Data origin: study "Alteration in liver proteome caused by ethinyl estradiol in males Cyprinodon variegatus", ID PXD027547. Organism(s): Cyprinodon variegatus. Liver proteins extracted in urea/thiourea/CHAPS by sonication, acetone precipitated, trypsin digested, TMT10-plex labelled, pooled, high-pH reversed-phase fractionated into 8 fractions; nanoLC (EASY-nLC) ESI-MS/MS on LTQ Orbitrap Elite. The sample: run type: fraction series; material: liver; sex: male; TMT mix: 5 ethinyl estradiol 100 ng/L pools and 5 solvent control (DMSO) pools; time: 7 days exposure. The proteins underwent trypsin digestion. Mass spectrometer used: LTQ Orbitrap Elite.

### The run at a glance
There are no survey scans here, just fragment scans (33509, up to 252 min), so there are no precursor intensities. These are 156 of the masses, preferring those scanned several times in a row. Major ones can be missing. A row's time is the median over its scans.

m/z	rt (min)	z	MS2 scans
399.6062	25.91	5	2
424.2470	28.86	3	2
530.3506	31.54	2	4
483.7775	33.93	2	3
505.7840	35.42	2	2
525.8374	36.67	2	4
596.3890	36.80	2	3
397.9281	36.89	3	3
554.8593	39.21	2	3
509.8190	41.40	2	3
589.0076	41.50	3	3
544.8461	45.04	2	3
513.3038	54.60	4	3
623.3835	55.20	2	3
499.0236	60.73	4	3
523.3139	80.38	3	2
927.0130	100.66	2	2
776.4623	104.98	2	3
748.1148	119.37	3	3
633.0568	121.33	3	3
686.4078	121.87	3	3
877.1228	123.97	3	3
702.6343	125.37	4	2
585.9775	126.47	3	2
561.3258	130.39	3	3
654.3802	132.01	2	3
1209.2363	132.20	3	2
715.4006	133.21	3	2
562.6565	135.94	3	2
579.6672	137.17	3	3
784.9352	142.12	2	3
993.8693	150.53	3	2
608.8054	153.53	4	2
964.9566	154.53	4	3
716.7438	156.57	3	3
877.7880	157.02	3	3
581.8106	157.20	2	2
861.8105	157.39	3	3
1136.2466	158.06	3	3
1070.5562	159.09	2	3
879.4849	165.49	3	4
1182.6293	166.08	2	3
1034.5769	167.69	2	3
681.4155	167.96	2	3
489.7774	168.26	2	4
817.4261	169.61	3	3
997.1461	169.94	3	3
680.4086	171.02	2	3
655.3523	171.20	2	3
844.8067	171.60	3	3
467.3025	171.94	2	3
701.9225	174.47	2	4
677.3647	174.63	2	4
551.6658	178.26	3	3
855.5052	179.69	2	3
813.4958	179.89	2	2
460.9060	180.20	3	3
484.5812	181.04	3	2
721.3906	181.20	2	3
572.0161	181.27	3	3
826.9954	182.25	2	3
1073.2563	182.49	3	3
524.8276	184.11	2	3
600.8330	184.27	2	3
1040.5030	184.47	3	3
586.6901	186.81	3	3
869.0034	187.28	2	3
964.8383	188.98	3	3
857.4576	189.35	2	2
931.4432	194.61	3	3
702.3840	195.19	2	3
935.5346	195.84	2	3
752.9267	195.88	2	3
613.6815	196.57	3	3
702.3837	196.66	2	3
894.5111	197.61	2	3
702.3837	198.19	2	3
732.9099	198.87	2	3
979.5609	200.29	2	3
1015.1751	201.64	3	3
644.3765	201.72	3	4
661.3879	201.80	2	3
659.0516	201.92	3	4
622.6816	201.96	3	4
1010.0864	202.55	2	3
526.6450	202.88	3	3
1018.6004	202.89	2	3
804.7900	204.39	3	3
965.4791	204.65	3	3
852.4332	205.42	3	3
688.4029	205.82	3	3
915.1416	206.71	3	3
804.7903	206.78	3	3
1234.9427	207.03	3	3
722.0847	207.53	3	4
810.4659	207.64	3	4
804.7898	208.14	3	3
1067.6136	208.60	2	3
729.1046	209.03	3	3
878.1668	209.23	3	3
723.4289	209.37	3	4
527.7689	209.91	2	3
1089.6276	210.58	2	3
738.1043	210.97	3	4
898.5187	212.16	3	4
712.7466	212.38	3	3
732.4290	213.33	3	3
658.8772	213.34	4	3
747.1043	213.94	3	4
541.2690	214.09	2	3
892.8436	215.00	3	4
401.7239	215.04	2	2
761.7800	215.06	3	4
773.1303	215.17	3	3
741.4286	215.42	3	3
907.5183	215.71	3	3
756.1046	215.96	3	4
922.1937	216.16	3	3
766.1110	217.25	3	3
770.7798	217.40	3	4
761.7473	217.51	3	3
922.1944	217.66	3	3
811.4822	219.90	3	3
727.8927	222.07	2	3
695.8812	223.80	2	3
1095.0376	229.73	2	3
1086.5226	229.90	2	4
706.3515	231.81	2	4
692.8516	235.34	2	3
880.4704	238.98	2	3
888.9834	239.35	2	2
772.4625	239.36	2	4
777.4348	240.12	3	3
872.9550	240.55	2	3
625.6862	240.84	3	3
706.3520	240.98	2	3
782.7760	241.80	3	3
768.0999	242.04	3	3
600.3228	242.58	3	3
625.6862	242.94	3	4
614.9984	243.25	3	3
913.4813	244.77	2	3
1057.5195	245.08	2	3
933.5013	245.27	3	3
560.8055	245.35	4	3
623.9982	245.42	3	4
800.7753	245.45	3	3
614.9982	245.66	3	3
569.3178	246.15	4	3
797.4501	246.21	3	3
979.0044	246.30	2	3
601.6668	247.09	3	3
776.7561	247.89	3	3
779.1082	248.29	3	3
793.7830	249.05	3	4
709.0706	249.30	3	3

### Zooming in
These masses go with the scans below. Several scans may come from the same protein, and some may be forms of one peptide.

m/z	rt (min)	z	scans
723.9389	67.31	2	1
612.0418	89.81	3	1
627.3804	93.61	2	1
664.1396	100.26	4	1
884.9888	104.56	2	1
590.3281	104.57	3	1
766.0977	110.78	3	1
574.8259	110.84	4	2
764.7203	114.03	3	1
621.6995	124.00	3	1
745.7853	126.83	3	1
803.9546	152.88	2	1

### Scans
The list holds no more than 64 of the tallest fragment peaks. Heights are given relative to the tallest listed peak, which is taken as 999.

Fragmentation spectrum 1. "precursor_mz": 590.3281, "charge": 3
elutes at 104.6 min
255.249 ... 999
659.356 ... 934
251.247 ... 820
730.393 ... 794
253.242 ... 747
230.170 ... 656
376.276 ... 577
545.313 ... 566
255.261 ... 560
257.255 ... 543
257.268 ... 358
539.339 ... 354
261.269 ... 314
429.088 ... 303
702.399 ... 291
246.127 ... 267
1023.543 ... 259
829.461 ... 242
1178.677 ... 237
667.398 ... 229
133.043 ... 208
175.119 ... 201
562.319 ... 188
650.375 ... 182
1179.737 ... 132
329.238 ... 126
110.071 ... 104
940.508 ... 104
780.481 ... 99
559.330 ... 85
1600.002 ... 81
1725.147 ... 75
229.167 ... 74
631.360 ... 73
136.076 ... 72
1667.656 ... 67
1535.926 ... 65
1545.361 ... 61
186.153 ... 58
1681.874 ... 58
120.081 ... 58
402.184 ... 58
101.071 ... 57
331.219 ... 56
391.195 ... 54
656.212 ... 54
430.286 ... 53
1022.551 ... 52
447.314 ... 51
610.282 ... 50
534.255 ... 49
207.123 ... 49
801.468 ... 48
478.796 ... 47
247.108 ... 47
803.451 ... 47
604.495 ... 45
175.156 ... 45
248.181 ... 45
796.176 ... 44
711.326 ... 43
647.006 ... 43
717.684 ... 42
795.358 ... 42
Annotation:
- y1 +K[+229.1629], 376.276
- y2 +Y, 539.339
- y3 +Q, 667.398
- y4 +L, 780.481
- y5 +C[+57.0215], 940.508
- b1 +[+229.1629]-V, 329.238
- b2 +T, 430.286
- b3 +D, 545.313
- b4 +N, 659.356
- b5 +A, 730.393
- b6 +V, 829.461
- y3-NH3, 650.375
- y6-NH3, 1022.551
- a4, 631.360
- a5, 702.399
- a6, 801.468
- imm(Q), 101.071
- imm(C(cam)), 133.043
- imm(Y), 136.076
- tag ion, 230.170
Best hit: [+229.1629]-VTDNAVC[+57.0215]LQYK[+229.1629]
Confidence: 99%
Alternative assignments: n/a

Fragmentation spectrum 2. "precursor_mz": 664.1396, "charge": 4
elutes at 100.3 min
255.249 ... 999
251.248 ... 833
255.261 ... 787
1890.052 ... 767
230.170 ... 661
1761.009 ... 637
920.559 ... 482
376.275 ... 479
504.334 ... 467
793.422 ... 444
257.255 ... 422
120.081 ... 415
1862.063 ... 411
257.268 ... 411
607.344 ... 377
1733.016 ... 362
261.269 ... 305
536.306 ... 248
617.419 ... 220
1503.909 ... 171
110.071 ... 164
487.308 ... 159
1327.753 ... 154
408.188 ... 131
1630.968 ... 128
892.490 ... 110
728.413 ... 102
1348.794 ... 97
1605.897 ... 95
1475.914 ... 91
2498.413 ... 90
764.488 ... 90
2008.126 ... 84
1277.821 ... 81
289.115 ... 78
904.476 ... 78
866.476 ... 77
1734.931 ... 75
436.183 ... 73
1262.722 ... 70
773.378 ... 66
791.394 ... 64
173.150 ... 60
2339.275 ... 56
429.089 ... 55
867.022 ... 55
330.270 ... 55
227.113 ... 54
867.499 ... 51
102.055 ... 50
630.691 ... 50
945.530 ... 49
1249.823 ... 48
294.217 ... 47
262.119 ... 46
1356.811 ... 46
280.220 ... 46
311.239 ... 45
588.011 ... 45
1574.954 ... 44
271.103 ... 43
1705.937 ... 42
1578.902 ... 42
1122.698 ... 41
Annotation:
- y1 +K[+229.1629], 376.275
- y2 +Q, 504.334
- y3 +I, 617.419
- y4 +F, 764.488
- y11^2, 867.499
- b1^2 +[+229.1629]-K[+229.1629], 294.217
- b4 +FAD, 920.559
- b5 +K[+229.1629], 1277.821
- b7 +PE, 1503.909
- b8 +A, 1574.954
- b10 +GE, 1761.009
- b11 +E, 1890.052
- b11^2, 945.530
- b11^3, 630.691
- y2-NH3, 487.308
- a5, 1249.823
- a7, 1475.914
- a10, 1733.016
- a11, 1862.063
- imm(E), 102.055
- imm(F), 120.081
- tag ion, 230.170
Best hit: [+229.1629]-K[+229.1629]FADK[+229.1629]PEAGEEFIQK[+229.1629]
Confidence: 99%
Alternative assignments: n/a

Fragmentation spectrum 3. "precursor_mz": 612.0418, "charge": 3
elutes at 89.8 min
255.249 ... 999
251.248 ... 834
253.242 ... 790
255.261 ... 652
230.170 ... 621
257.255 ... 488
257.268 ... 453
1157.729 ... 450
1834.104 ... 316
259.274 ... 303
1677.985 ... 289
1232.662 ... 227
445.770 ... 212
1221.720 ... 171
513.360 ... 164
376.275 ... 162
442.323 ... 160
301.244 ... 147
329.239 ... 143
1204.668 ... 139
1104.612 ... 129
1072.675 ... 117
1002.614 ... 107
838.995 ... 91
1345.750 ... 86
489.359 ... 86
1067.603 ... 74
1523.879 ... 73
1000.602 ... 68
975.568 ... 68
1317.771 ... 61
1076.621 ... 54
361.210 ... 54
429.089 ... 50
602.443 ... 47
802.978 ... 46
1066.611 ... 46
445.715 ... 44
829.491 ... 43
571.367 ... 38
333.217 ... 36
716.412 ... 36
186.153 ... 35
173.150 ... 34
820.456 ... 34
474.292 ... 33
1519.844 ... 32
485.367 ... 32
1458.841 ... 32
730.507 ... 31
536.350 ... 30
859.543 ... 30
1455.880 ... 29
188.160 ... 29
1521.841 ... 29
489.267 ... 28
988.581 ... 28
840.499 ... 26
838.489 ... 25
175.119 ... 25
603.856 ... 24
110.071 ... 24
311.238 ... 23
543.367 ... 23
Annotation:
- y1 +K[+229.1629], 376.275
- y2 +L, 489.359
- y3 +L, 602.443
- y4 +Q, 730.507
- y5 +E, 859.543
- y6 +E, 988.581
- b1 +[+229.1629]-M, 361.210
- b2 +Q, 489.267
- b4 +K[+229.1629]E, 975.568
- b5 +E, 1104.612
- b6 +Q, 1232.662
- b7 +L, 1345.750
- b8 +L, 1458.841
- y8-H2O, 1455.880
- b3-NH3, 829.491
- a1, 333.217
- a5, 1076.621
- a6, 1204.668
- precursor, 1834.104
- tag ion, 230.170
Best hit: [+229.1629]-MQK[+229.1629]EEQLLK[+229.1629]
Confidence: 90%
Alternative assignments: n/a

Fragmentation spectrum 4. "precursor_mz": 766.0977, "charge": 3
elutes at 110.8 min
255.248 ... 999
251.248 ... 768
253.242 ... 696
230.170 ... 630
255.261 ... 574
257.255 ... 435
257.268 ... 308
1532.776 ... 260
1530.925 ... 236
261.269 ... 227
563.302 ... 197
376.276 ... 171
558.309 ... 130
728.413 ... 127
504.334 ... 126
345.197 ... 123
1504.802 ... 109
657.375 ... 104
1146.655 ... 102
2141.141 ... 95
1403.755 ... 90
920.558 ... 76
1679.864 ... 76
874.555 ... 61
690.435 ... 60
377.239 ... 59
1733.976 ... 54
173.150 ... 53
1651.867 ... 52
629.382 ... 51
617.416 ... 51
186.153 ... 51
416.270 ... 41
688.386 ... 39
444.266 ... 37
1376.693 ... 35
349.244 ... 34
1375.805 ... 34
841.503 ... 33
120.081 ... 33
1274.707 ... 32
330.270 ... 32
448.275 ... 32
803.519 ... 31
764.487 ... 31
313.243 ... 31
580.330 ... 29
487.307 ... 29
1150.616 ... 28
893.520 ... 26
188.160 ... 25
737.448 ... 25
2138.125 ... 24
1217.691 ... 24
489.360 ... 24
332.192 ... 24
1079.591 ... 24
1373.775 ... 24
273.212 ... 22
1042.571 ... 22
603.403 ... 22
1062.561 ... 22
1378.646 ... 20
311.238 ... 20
Relative to scan 2, the neutral mass is about 357.26 Da lighter. Recurring here: scan 2's y1, y2, y3 and y4. Shifted by that mass: that scan's b4 to 563.302 (b3 here), b5 to 920.558 (b4 here), b7 to 1146.655 (b6 here), b8 to 1217.691 (b7 here), b10 to 1403.755 (b9 here).
Annotation:
- y1 +K[+229.1629], 376.276
- y2 +Q, 504.334
- y3 +I, 617.416
- y4 +F, 764.487
- y5 +E, 893.520
- y7 +GE, 1079.591
- y8 +A, 1150.616
- y11 +K[+229.1629]PE, 1733.976
- b1 +[+229.1629]-F, 377.239
- b2 +A, 448.275
- b3 +D, 563.302
- b4 +K[+229.1629], 920.558
- b6 +PE, 1146.655
- b7 +A, 1217.691
- b8 +G, 1274.707
- b9 +E, 1403.755
- b11 +EF, 1679.864
- y2-NH3, 487.307
- y7-NH3, 1062.561
- a1, 349.244
- a11, 1651.867
- imm(F), 120.081
- tag ion, 230.170
Best hit: [+229.1629]-FADK[+229.1629]PEAGEEFIQK[+229.1629]
Confidence: 99%
Alternative assignments: n/a
Probable co-eluting peptide: [+229.1629]-DVNVAISNIK[+229.1629] [z=2] - b2 444.266, y2 489.360, b3 558.309, y3 603.403, b4 657.375, y4 690.435, b5 728.413, y5 803.519, y6 874.555, b8 1042.571

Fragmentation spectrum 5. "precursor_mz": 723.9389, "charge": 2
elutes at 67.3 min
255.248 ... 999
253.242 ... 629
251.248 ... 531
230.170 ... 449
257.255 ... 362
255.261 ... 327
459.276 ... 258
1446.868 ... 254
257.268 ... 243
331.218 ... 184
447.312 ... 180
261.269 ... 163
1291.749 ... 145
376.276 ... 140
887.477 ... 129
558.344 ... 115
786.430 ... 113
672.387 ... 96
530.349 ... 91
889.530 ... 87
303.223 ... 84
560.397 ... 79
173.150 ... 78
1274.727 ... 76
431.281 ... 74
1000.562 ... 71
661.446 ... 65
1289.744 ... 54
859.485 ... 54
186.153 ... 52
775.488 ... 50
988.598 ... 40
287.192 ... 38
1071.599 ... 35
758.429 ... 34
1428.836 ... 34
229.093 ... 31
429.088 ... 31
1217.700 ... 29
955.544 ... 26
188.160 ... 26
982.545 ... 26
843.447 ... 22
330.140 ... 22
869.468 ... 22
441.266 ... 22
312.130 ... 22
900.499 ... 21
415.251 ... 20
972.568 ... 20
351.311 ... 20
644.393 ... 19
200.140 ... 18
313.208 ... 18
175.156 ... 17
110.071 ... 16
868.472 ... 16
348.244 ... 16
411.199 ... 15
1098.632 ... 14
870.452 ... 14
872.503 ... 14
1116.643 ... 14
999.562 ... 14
Annotation:
- y1 +K[+229.1629], 376.276
- y2 +A, 447.312
- y3 +I, 560.397
- y4 +T, 661.446
- y5 +N, 775.488
- y6 +N, 889.530
- y7 +V, 988.598
- b1 +[+229.1629]-T, 331.218
- b2 +Q, 459.276
- b3 +V, 558.344
- b4 +N, 672.387
- b5 +N, 786.430
- b6 +T, 887.477
- b7 +I, 1000.562
- b8 +A, 1071.599
- y6-NH3, 872.503
- b2-H2O, 441.266
- b6-H2O, 869.468
- b6-NH3, 870.452
- b7-H2O, 982.545
- a1, 303.223
- a2, 431.281
- a3, 530.349
- a4, 644.393
- a6, 859.485
- a7, 972.568
- precursor, 1446.868
- internal NNT-H2O, 312.130
- internal NNT, 330.140
- tag ion, 230.170
Best hit: [+229.1629]-TQVNNTIAK[+229.1629]
Confidence: 99%
Alternative assignments: n/a

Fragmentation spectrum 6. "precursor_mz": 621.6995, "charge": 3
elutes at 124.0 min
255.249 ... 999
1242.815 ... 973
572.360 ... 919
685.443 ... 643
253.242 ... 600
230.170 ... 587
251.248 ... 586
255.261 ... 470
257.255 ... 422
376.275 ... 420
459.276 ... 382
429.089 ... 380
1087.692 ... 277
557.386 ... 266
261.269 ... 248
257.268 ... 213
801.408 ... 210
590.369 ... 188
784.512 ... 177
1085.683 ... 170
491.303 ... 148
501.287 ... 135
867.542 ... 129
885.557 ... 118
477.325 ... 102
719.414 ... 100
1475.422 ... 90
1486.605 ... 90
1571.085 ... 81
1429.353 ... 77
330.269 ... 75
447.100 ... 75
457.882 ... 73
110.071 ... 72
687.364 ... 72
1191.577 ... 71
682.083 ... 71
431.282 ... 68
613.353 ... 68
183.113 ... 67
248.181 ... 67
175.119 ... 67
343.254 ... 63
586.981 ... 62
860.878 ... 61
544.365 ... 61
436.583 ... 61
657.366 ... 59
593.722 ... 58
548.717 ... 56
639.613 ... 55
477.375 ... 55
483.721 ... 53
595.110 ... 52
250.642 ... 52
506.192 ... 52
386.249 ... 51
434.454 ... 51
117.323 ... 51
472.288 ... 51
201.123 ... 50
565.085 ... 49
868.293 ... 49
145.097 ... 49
Annotation:
- y1 +K[+229.1629], 376.275
- y2 +D, 491.303
- y3 +V, 590.369
- y4 +E, 719.414
- b3 +[+229.1629]-ASA, 459.276
- b4 +I, 572.360
- b5 +L, 685.443
- b6 +V, 784.512
- b7 +T, 885.557
- b7-H2O, 867.542
- a3, 431.282
- a4, 544.365
- tag ion, 230.170
Best hit: [+229.1629]-ASAILVTASTEVDK[+229.1629]
Confidence: 99%
Alternative assignments: n/a

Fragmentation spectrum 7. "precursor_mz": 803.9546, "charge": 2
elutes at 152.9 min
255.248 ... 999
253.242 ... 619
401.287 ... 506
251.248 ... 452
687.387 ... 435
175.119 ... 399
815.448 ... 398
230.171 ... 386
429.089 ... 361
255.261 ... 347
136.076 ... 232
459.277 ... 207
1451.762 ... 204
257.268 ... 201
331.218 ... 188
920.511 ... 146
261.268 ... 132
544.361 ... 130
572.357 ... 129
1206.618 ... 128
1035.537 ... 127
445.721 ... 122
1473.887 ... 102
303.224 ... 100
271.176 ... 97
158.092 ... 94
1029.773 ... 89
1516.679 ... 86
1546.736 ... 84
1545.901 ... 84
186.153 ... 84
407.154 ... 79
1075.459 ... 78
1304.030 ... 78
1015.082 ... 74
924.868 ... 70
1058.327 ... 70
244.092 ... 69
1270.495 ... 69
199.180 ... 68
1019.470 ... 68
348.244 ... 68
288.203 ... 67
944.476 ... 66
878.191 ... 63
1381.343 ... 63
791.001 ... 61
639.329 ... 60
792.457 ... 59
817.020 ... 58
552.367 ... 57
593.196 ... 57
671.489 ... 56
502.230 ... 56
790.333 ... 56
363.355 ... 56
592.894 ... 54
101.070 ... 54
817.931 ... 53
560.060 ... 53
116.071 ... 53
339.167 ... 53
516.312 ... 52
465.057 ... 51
Annotation:
- y1 +R, 175.119
- y2 +I, 288.203
- y3 +L, 401.287
- y4 +D, 516.312
- y6 +YI, 792.457
- y7 +Q, 920.511
- y8 +D, 1035.537
- b1 +[+229.1629]-T, 331.218
- b2 +Q, 459.277
- b3 +I, 572.357
- b4 +D, 687.387
- b5 +Q, 815.448
- b8 +YID, 1206.618
- y1-NH3, 158.092
- y2-NH3, 271.176
- a1, 303.224
- a3, 544.361
- internal DQY, 407.154
- imm(Q), 101.070
- imm(Y), 136.076
- tag ion, 230.171
Best hit: [+229.1629]-TQIDQYIDLIR
Confidence: 99%
Alternative assignments: n/a

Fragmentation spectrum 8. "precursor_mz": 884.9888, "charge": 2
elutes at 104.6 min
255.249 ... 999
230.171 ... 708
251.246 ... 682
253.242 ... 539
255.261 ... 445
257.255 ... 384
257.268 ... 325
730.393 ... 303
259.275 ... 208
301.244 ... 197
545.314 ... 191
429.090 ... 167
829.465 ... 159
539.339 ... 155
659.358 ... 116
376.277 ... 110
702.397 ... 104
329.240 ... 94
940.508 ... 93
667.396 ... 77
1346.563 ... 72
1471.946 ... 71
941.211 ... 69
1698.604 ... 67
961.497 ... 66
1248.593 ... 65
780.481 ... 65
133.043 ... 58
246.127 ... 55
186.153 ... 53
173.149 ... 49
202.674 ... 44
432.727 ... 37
Same neutral mass as scan 1, in a different charge state and at about the same time. Shared peaks include scan 1's b4, b5, b6, y1, y2, y3, y4 and y5.
Annotation:
- y1 +K[+229.1629], 376.277
- y2 +Y, 539.339
- y3 +Q, 667.396
- y4 +L, 780.481
- y5 +C[+57.0215], 940.508
- b1 +[+229.1629]-V, 329.240
- b3 +TD, 545.314
- b4 +N, 659.358
- b5 +A, 730.393
- b6 +V, 829.465
- a1, 301.244
- a5, 702.397
- imm(C(cam)), 133.043
- tag ion, 230.171
Best hit: [+229.1629]-VTDNAVC[+57.0215]LQYK[+229.1629]
Confidence: 99%
Alternative assignments: n/a

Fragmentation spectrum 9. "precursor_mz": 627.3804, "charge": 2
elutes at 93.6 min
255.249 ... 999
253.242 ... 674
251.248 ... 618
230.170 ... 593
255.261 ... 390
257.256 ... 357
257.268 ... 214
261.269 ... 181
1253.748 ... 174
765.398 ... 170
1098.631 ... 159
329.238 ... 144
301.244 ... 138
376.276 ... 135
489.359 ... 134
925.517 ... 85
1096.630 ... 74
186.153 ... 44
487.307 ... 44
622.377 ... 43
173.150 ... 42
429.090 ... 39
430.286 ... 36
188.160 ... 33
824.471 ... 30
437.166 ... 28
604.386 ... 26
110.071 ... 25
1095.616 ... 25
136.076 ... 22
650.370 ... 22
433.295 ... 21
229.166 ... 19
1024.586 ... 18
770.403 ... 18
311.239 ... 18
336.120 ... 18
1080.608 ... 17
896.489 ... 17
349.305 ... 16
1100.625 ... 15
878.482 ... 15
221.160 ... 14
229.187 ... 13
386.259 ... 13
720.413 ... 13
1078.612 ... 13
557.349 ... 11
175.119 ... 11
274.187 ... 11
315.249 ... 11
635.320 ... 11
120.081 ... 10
Annotation:
- y1 +K[+229.1629], 376.276
- y2 +L, 489.359
- y3 +D, 604.386
- y5 +GY, 824.471
- y6 +T, 925.517
- b1 +[+229.1629]-V, 329.238
- b2 +T, 430.286
- b3 +G, 487.307
- b4 +Y, 650.370
- b5 +D, 765.398
- b6 +L, 878.482
- a1, 301.244
- a4, 622.377
- precursor, 1253.748
- imm(Y), 136.076
- tag ion, 230.170
Best hit: [+229.1629]-VTGYDLK[+229.1629]
Confidence: 80%
Alternative assignments: n/a

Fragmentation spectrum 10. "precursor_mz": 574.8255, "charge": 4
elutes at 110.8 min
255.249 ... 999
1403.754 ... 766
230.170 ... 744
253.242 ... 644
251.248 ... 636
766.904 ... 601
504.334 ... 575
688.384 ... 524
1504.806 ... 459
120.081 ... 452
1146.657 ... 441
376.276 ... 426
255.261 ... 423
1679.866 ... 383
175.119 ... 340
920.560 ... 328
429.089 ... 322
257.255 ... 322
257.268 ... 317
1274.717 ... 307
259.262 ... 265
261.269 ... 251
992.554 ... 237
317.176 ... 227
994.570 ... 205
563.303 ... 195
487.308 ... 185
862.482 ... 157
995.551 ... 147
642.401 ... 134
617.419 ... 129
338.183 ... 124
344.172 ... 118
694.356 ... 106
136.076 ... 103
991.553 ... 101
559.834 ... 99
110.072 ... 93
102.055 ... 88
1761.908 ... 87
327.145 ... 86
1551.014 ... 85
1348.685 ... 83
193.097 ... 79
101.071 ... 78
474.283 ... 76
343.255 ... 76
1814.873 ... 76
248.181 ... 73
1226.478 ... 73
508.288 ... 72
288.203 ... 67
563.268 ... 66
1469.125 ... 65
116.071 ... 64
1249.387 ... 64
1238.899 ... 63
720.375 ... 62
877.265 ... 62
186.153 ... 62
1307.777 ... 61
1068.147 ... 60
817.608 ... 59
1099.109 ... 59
Same neutral mass as scan 4, at another charge and at about the same time. The peaks in common include scan 4's b4, b6, b8, b9, b11, y1, y2 and y3.
Annotation:
- y1 +K[+229.1629], 376.276
- y2 +Q, 504.334
- y3 +I, 617.419
- b3 +[+229.1629]-FAD, 563.303
- b4 +K[+229.1629], 920.560
- b6 +PE, 1146.657
- b8 +AG, 1274.717
- b9 +E, 1403.754
- b10^2 +E, 766.904
- b11 +F, 1679.866
- y2-NH3, 487.308
- imm(Q), 101.071
- imm(E), 102.055
- imm(F), 120.081
- tag ion, 230.170
Best hit: [+229.1629]-FADK[+229.1629]PEAGEEFIQK[+229.1629]
Confidence: 99%
Alternative assignments: n/a

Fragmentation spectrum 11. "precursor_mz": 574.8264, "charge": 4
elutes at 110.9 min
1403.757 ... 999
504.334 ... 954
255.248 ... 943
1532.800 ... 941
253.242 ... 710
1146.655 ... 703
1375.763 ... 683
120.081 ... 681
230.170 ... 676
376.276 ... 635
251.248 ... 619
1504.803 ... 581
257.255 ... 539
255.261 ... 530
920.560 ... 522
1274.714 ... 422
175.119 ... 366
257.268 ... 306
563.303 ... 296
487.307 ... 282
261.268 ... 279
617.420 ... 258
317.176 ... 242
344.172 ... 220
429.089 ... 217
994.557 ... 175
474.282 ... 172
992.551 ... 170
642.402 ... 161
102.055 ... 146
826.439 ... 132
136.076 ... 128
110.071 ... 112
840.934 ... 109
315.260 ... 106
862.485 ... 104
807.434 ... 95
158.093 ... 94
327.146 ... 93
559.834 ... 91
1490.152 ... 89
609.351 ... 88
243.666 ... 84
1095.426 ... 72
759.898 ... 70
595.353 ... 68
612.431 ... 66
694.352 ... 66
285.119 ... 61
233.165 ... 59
Same precursor as scan 10 and at about the same time. The peaks in common include scan 10's b3, b4, b6, b8, b9, y1, y2 and y3.
Annotation:
- y1 +K[+229.1629], 376.276
- y2 +Q, 504.334
- y3 +I, 617.420
- b3 +[+229.1629]-FAD, 563.303
- b4 +K[+229.1629], 920.560
- b6 +PE, 1146.655
- b7^2 +A, 609.351
- b8 +G, 1274.714
- b9 +E, 1403.757
- b10 +E, 1532.800
- y2-NH3, 487.307
- a9, 1375.763
- a10, 1504.803
- imm(E), 102.055
- imm(F), 120.081
- tag ion, 230.170
Best hit: [+229.1629]-FADK[+229.1629]PEAGEEFIQK[+229.1629]
Confidence: 99%
Alternative assignments: n/a

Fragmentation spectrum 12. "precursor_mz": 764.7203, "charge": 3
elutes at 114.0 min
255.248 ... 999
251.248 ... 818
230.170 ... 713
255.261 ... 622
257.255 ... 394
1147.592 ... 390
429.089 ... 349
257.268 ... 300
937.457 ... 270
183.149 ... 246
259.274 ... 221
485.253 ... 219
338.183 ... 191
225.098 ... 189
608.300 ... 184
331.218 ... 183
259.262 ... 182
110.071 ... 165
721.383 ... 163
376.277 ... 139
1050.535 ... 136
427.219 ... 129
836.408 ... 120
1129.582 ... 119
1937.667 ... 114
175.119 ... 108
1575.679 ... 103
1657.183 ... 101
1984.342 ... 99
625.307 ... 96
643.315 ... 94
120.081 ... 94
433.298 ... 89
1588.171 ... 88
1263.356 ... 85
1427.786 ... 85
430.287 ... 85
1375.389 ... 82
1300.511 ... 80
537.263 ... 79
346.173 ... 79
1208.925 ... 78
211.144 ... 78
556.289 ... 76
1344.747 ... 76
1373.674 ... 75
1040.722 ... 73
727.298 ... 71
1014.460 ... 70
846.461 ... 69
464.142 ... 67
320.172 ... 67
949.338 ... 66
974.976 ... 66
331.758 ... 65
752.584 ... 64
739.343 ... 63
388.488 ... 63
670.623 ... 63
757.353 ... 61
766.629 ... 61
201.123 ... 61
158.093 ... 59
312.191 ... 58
Annotation:
- y1 +R, 175.119
- y5, 537.263
- y6 +A, 608.300
- y7 +I, 721.383
- y8 +D, 836.408
- y9 +T, 937.457
- y10 +I, 1050.535
- y11 +P, 1147.592
- b2 +HS, 225.098
- b3 +I, 338.183
- b4 +F, 485.253
- b5 +A, 556.289
- b6 +S, 643.315
- b7 +N, 757.353
- y1-NH3, 158.093
- y3-NH3, 346.173
- y11-H2O, 1129.582
- b3-H2O, 320.172
- b6-H2O, 625.307
- b7-H2O, 739.343
- b10-H2O, 1014.460
- internal PIT, 312.191
- internal PITD, 427.219
- imm(H), 110.071
- imm(F), 120.081
Best hit: HSIFASNTSSLPITDIASSTSR
Confidence: 99%
Alternative assignments: n/a

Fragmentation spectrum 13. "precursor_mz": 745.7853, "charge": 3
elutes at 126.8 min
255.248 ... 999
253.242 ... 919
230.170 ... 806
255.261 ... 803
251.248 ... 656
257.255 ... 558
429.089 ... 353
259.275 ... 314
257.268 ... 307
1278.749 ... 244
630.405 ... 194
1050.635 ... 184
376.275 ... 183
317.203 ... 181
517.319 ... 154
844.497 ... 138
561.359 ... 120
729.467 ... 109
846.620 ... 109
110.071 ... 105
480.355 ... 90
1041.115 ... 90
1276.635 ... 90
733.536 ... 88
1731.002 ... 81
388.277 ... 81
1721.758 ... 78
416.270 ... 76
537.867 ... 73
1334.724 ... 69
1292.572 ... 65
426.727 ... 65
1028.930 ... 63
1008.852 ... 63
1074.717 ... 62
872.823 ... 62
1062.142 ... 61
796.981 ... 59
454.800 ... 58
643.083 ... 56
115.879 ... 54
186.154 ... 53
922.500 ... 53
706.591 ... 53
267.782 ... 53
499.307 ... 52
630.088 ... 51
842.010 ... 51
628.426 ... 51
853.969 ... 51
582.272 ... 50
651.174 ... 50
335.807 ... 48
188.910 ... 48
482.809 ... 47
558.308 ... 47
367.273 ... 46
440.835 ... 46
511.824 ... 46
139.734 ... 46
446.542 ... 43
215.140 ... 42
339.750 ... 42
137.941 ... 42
Annotation:
- y1 +K[+229.1629], 376.275
- y2 +K[+229.1629], 733.536
- y2^2, 367.273
- y3 +L, 846.620
- y4^2 +I, 480.355
- y5 +D, 1074.717
- y5^2, 537.867
- b1 +[+229.1629]-S, 317.203
- b2 +V, 416.270
- b3 +T, 517.319
- b4 +L, 630.405
- b5 +V, 729.467
- b6 +D, 844.497
- b10, 1276.635
- b3-H2O, 499.307
- a2, 388.277
- tag ion, 230.170
Best hit: [+229.1629]-SVTLVDTSEDILK[+229.1629]K[+229.1629]
Confidence: 99%
Alternative assignments: n/a

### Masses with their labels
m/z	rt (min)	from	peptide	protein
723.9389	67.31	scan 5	[+229.1629]-TQVNNTIAK[+229.1629]	Reticulon (A0A3Q2D1H2)
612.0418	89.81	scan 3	[+229.1629]-MQK[+229.1629]EEQLLK[+229.1629]	Eukaryotic translation initiation factor 2A (A0A3Q2C732)
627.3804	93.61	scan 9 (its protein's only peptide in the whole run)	[+229.1629]-VTGYDLK[+229.1629] (uncertain)	Haloacid dehalogenase-like hydrolase domain-containing 5 (A0A3Q2CB50), if the peptide is right (rests on one peptide)
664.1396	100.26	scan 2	[+229.1629]-K[+229.1629]FADK[+229.1629]PEAGEEFIQK[+229.1629]	Hydroxyacyl-coenzyme A dehydrogenase, mitochondrial (A0A3Q2DM26)
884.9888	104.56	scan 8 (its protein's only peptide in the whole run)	[+229.1629]-VTDNAVC[+57.0215]LQYK[+229.1629]	Signal recognition particle 9 kDa protein (A0A3Q2DKC9) (rests on one peptide)
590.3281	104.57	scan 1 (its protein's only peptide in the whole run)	[+229.1629]-VTDNAVC[+57.0215]LQYK[+229.1629]	Signal recognition particle 9 kDa protein (A0A3Q2DKC9) (rests on one peptide)
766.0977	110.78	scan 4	[+229.1629]-FADK[+229.1629]PEAGEEFIQK[+229.1629]	Hydroxyacyl-coenzyme A dehydrogenase, mitochondrial (A0A3Q2DM26)
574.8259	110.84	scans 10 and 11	[+229.1629]-FADK[+229.1629]PEAGEEFIQK[+229.1629]	Hydroxyacyl-coenzyme A dehydrogenase, mitochondrial (A0A3Q2DM26)
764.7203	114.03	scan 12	HSIFASNTSSLPITDIASSTSR	Hydroxyacyl-coenzyme A dehydrogenase, mitochondrial (A0A3Q2DM26)
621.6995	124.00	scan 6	[+229.1629]-ASAILVTASTEVDK[+229.1629]	Eukaryotic translation initiation factor 2A (A0A3Q2C732)
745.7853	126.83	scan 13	[+229.1629]-SVTLVDTSEDILK[+229.1629]K[+229.1629]	Hydroxyacyl-coenzyme A dehydrogenase, mitochondrial (A0A3Q2DM26)
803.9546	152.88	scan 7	[+229.1629]-TQIDQYIDLIR	Reticulon (A0A3Q2D1H2)

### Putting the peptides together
- Scans 2, 4, 10, 11, 12 and 13: 4 peptides of Hydroxyacyl-coenzyme A dehydrogenase, mitochondrial (A0A3Q2DM26). These scans cover residues 47-60, 76-90 and 136-157 of its 309 residues.
- Scans 3 and 6: 2 peptides of Eukaryotic translation initiation factor 2A (A0A3Q2C732). These scans cover residues 229-242 and 561-569 of its 578 residues.
- Scans 5 and 7: 2 peptides of Reticulon (A0A3Q2D1H2). These scans cover residues 184-203 of its 218 residues.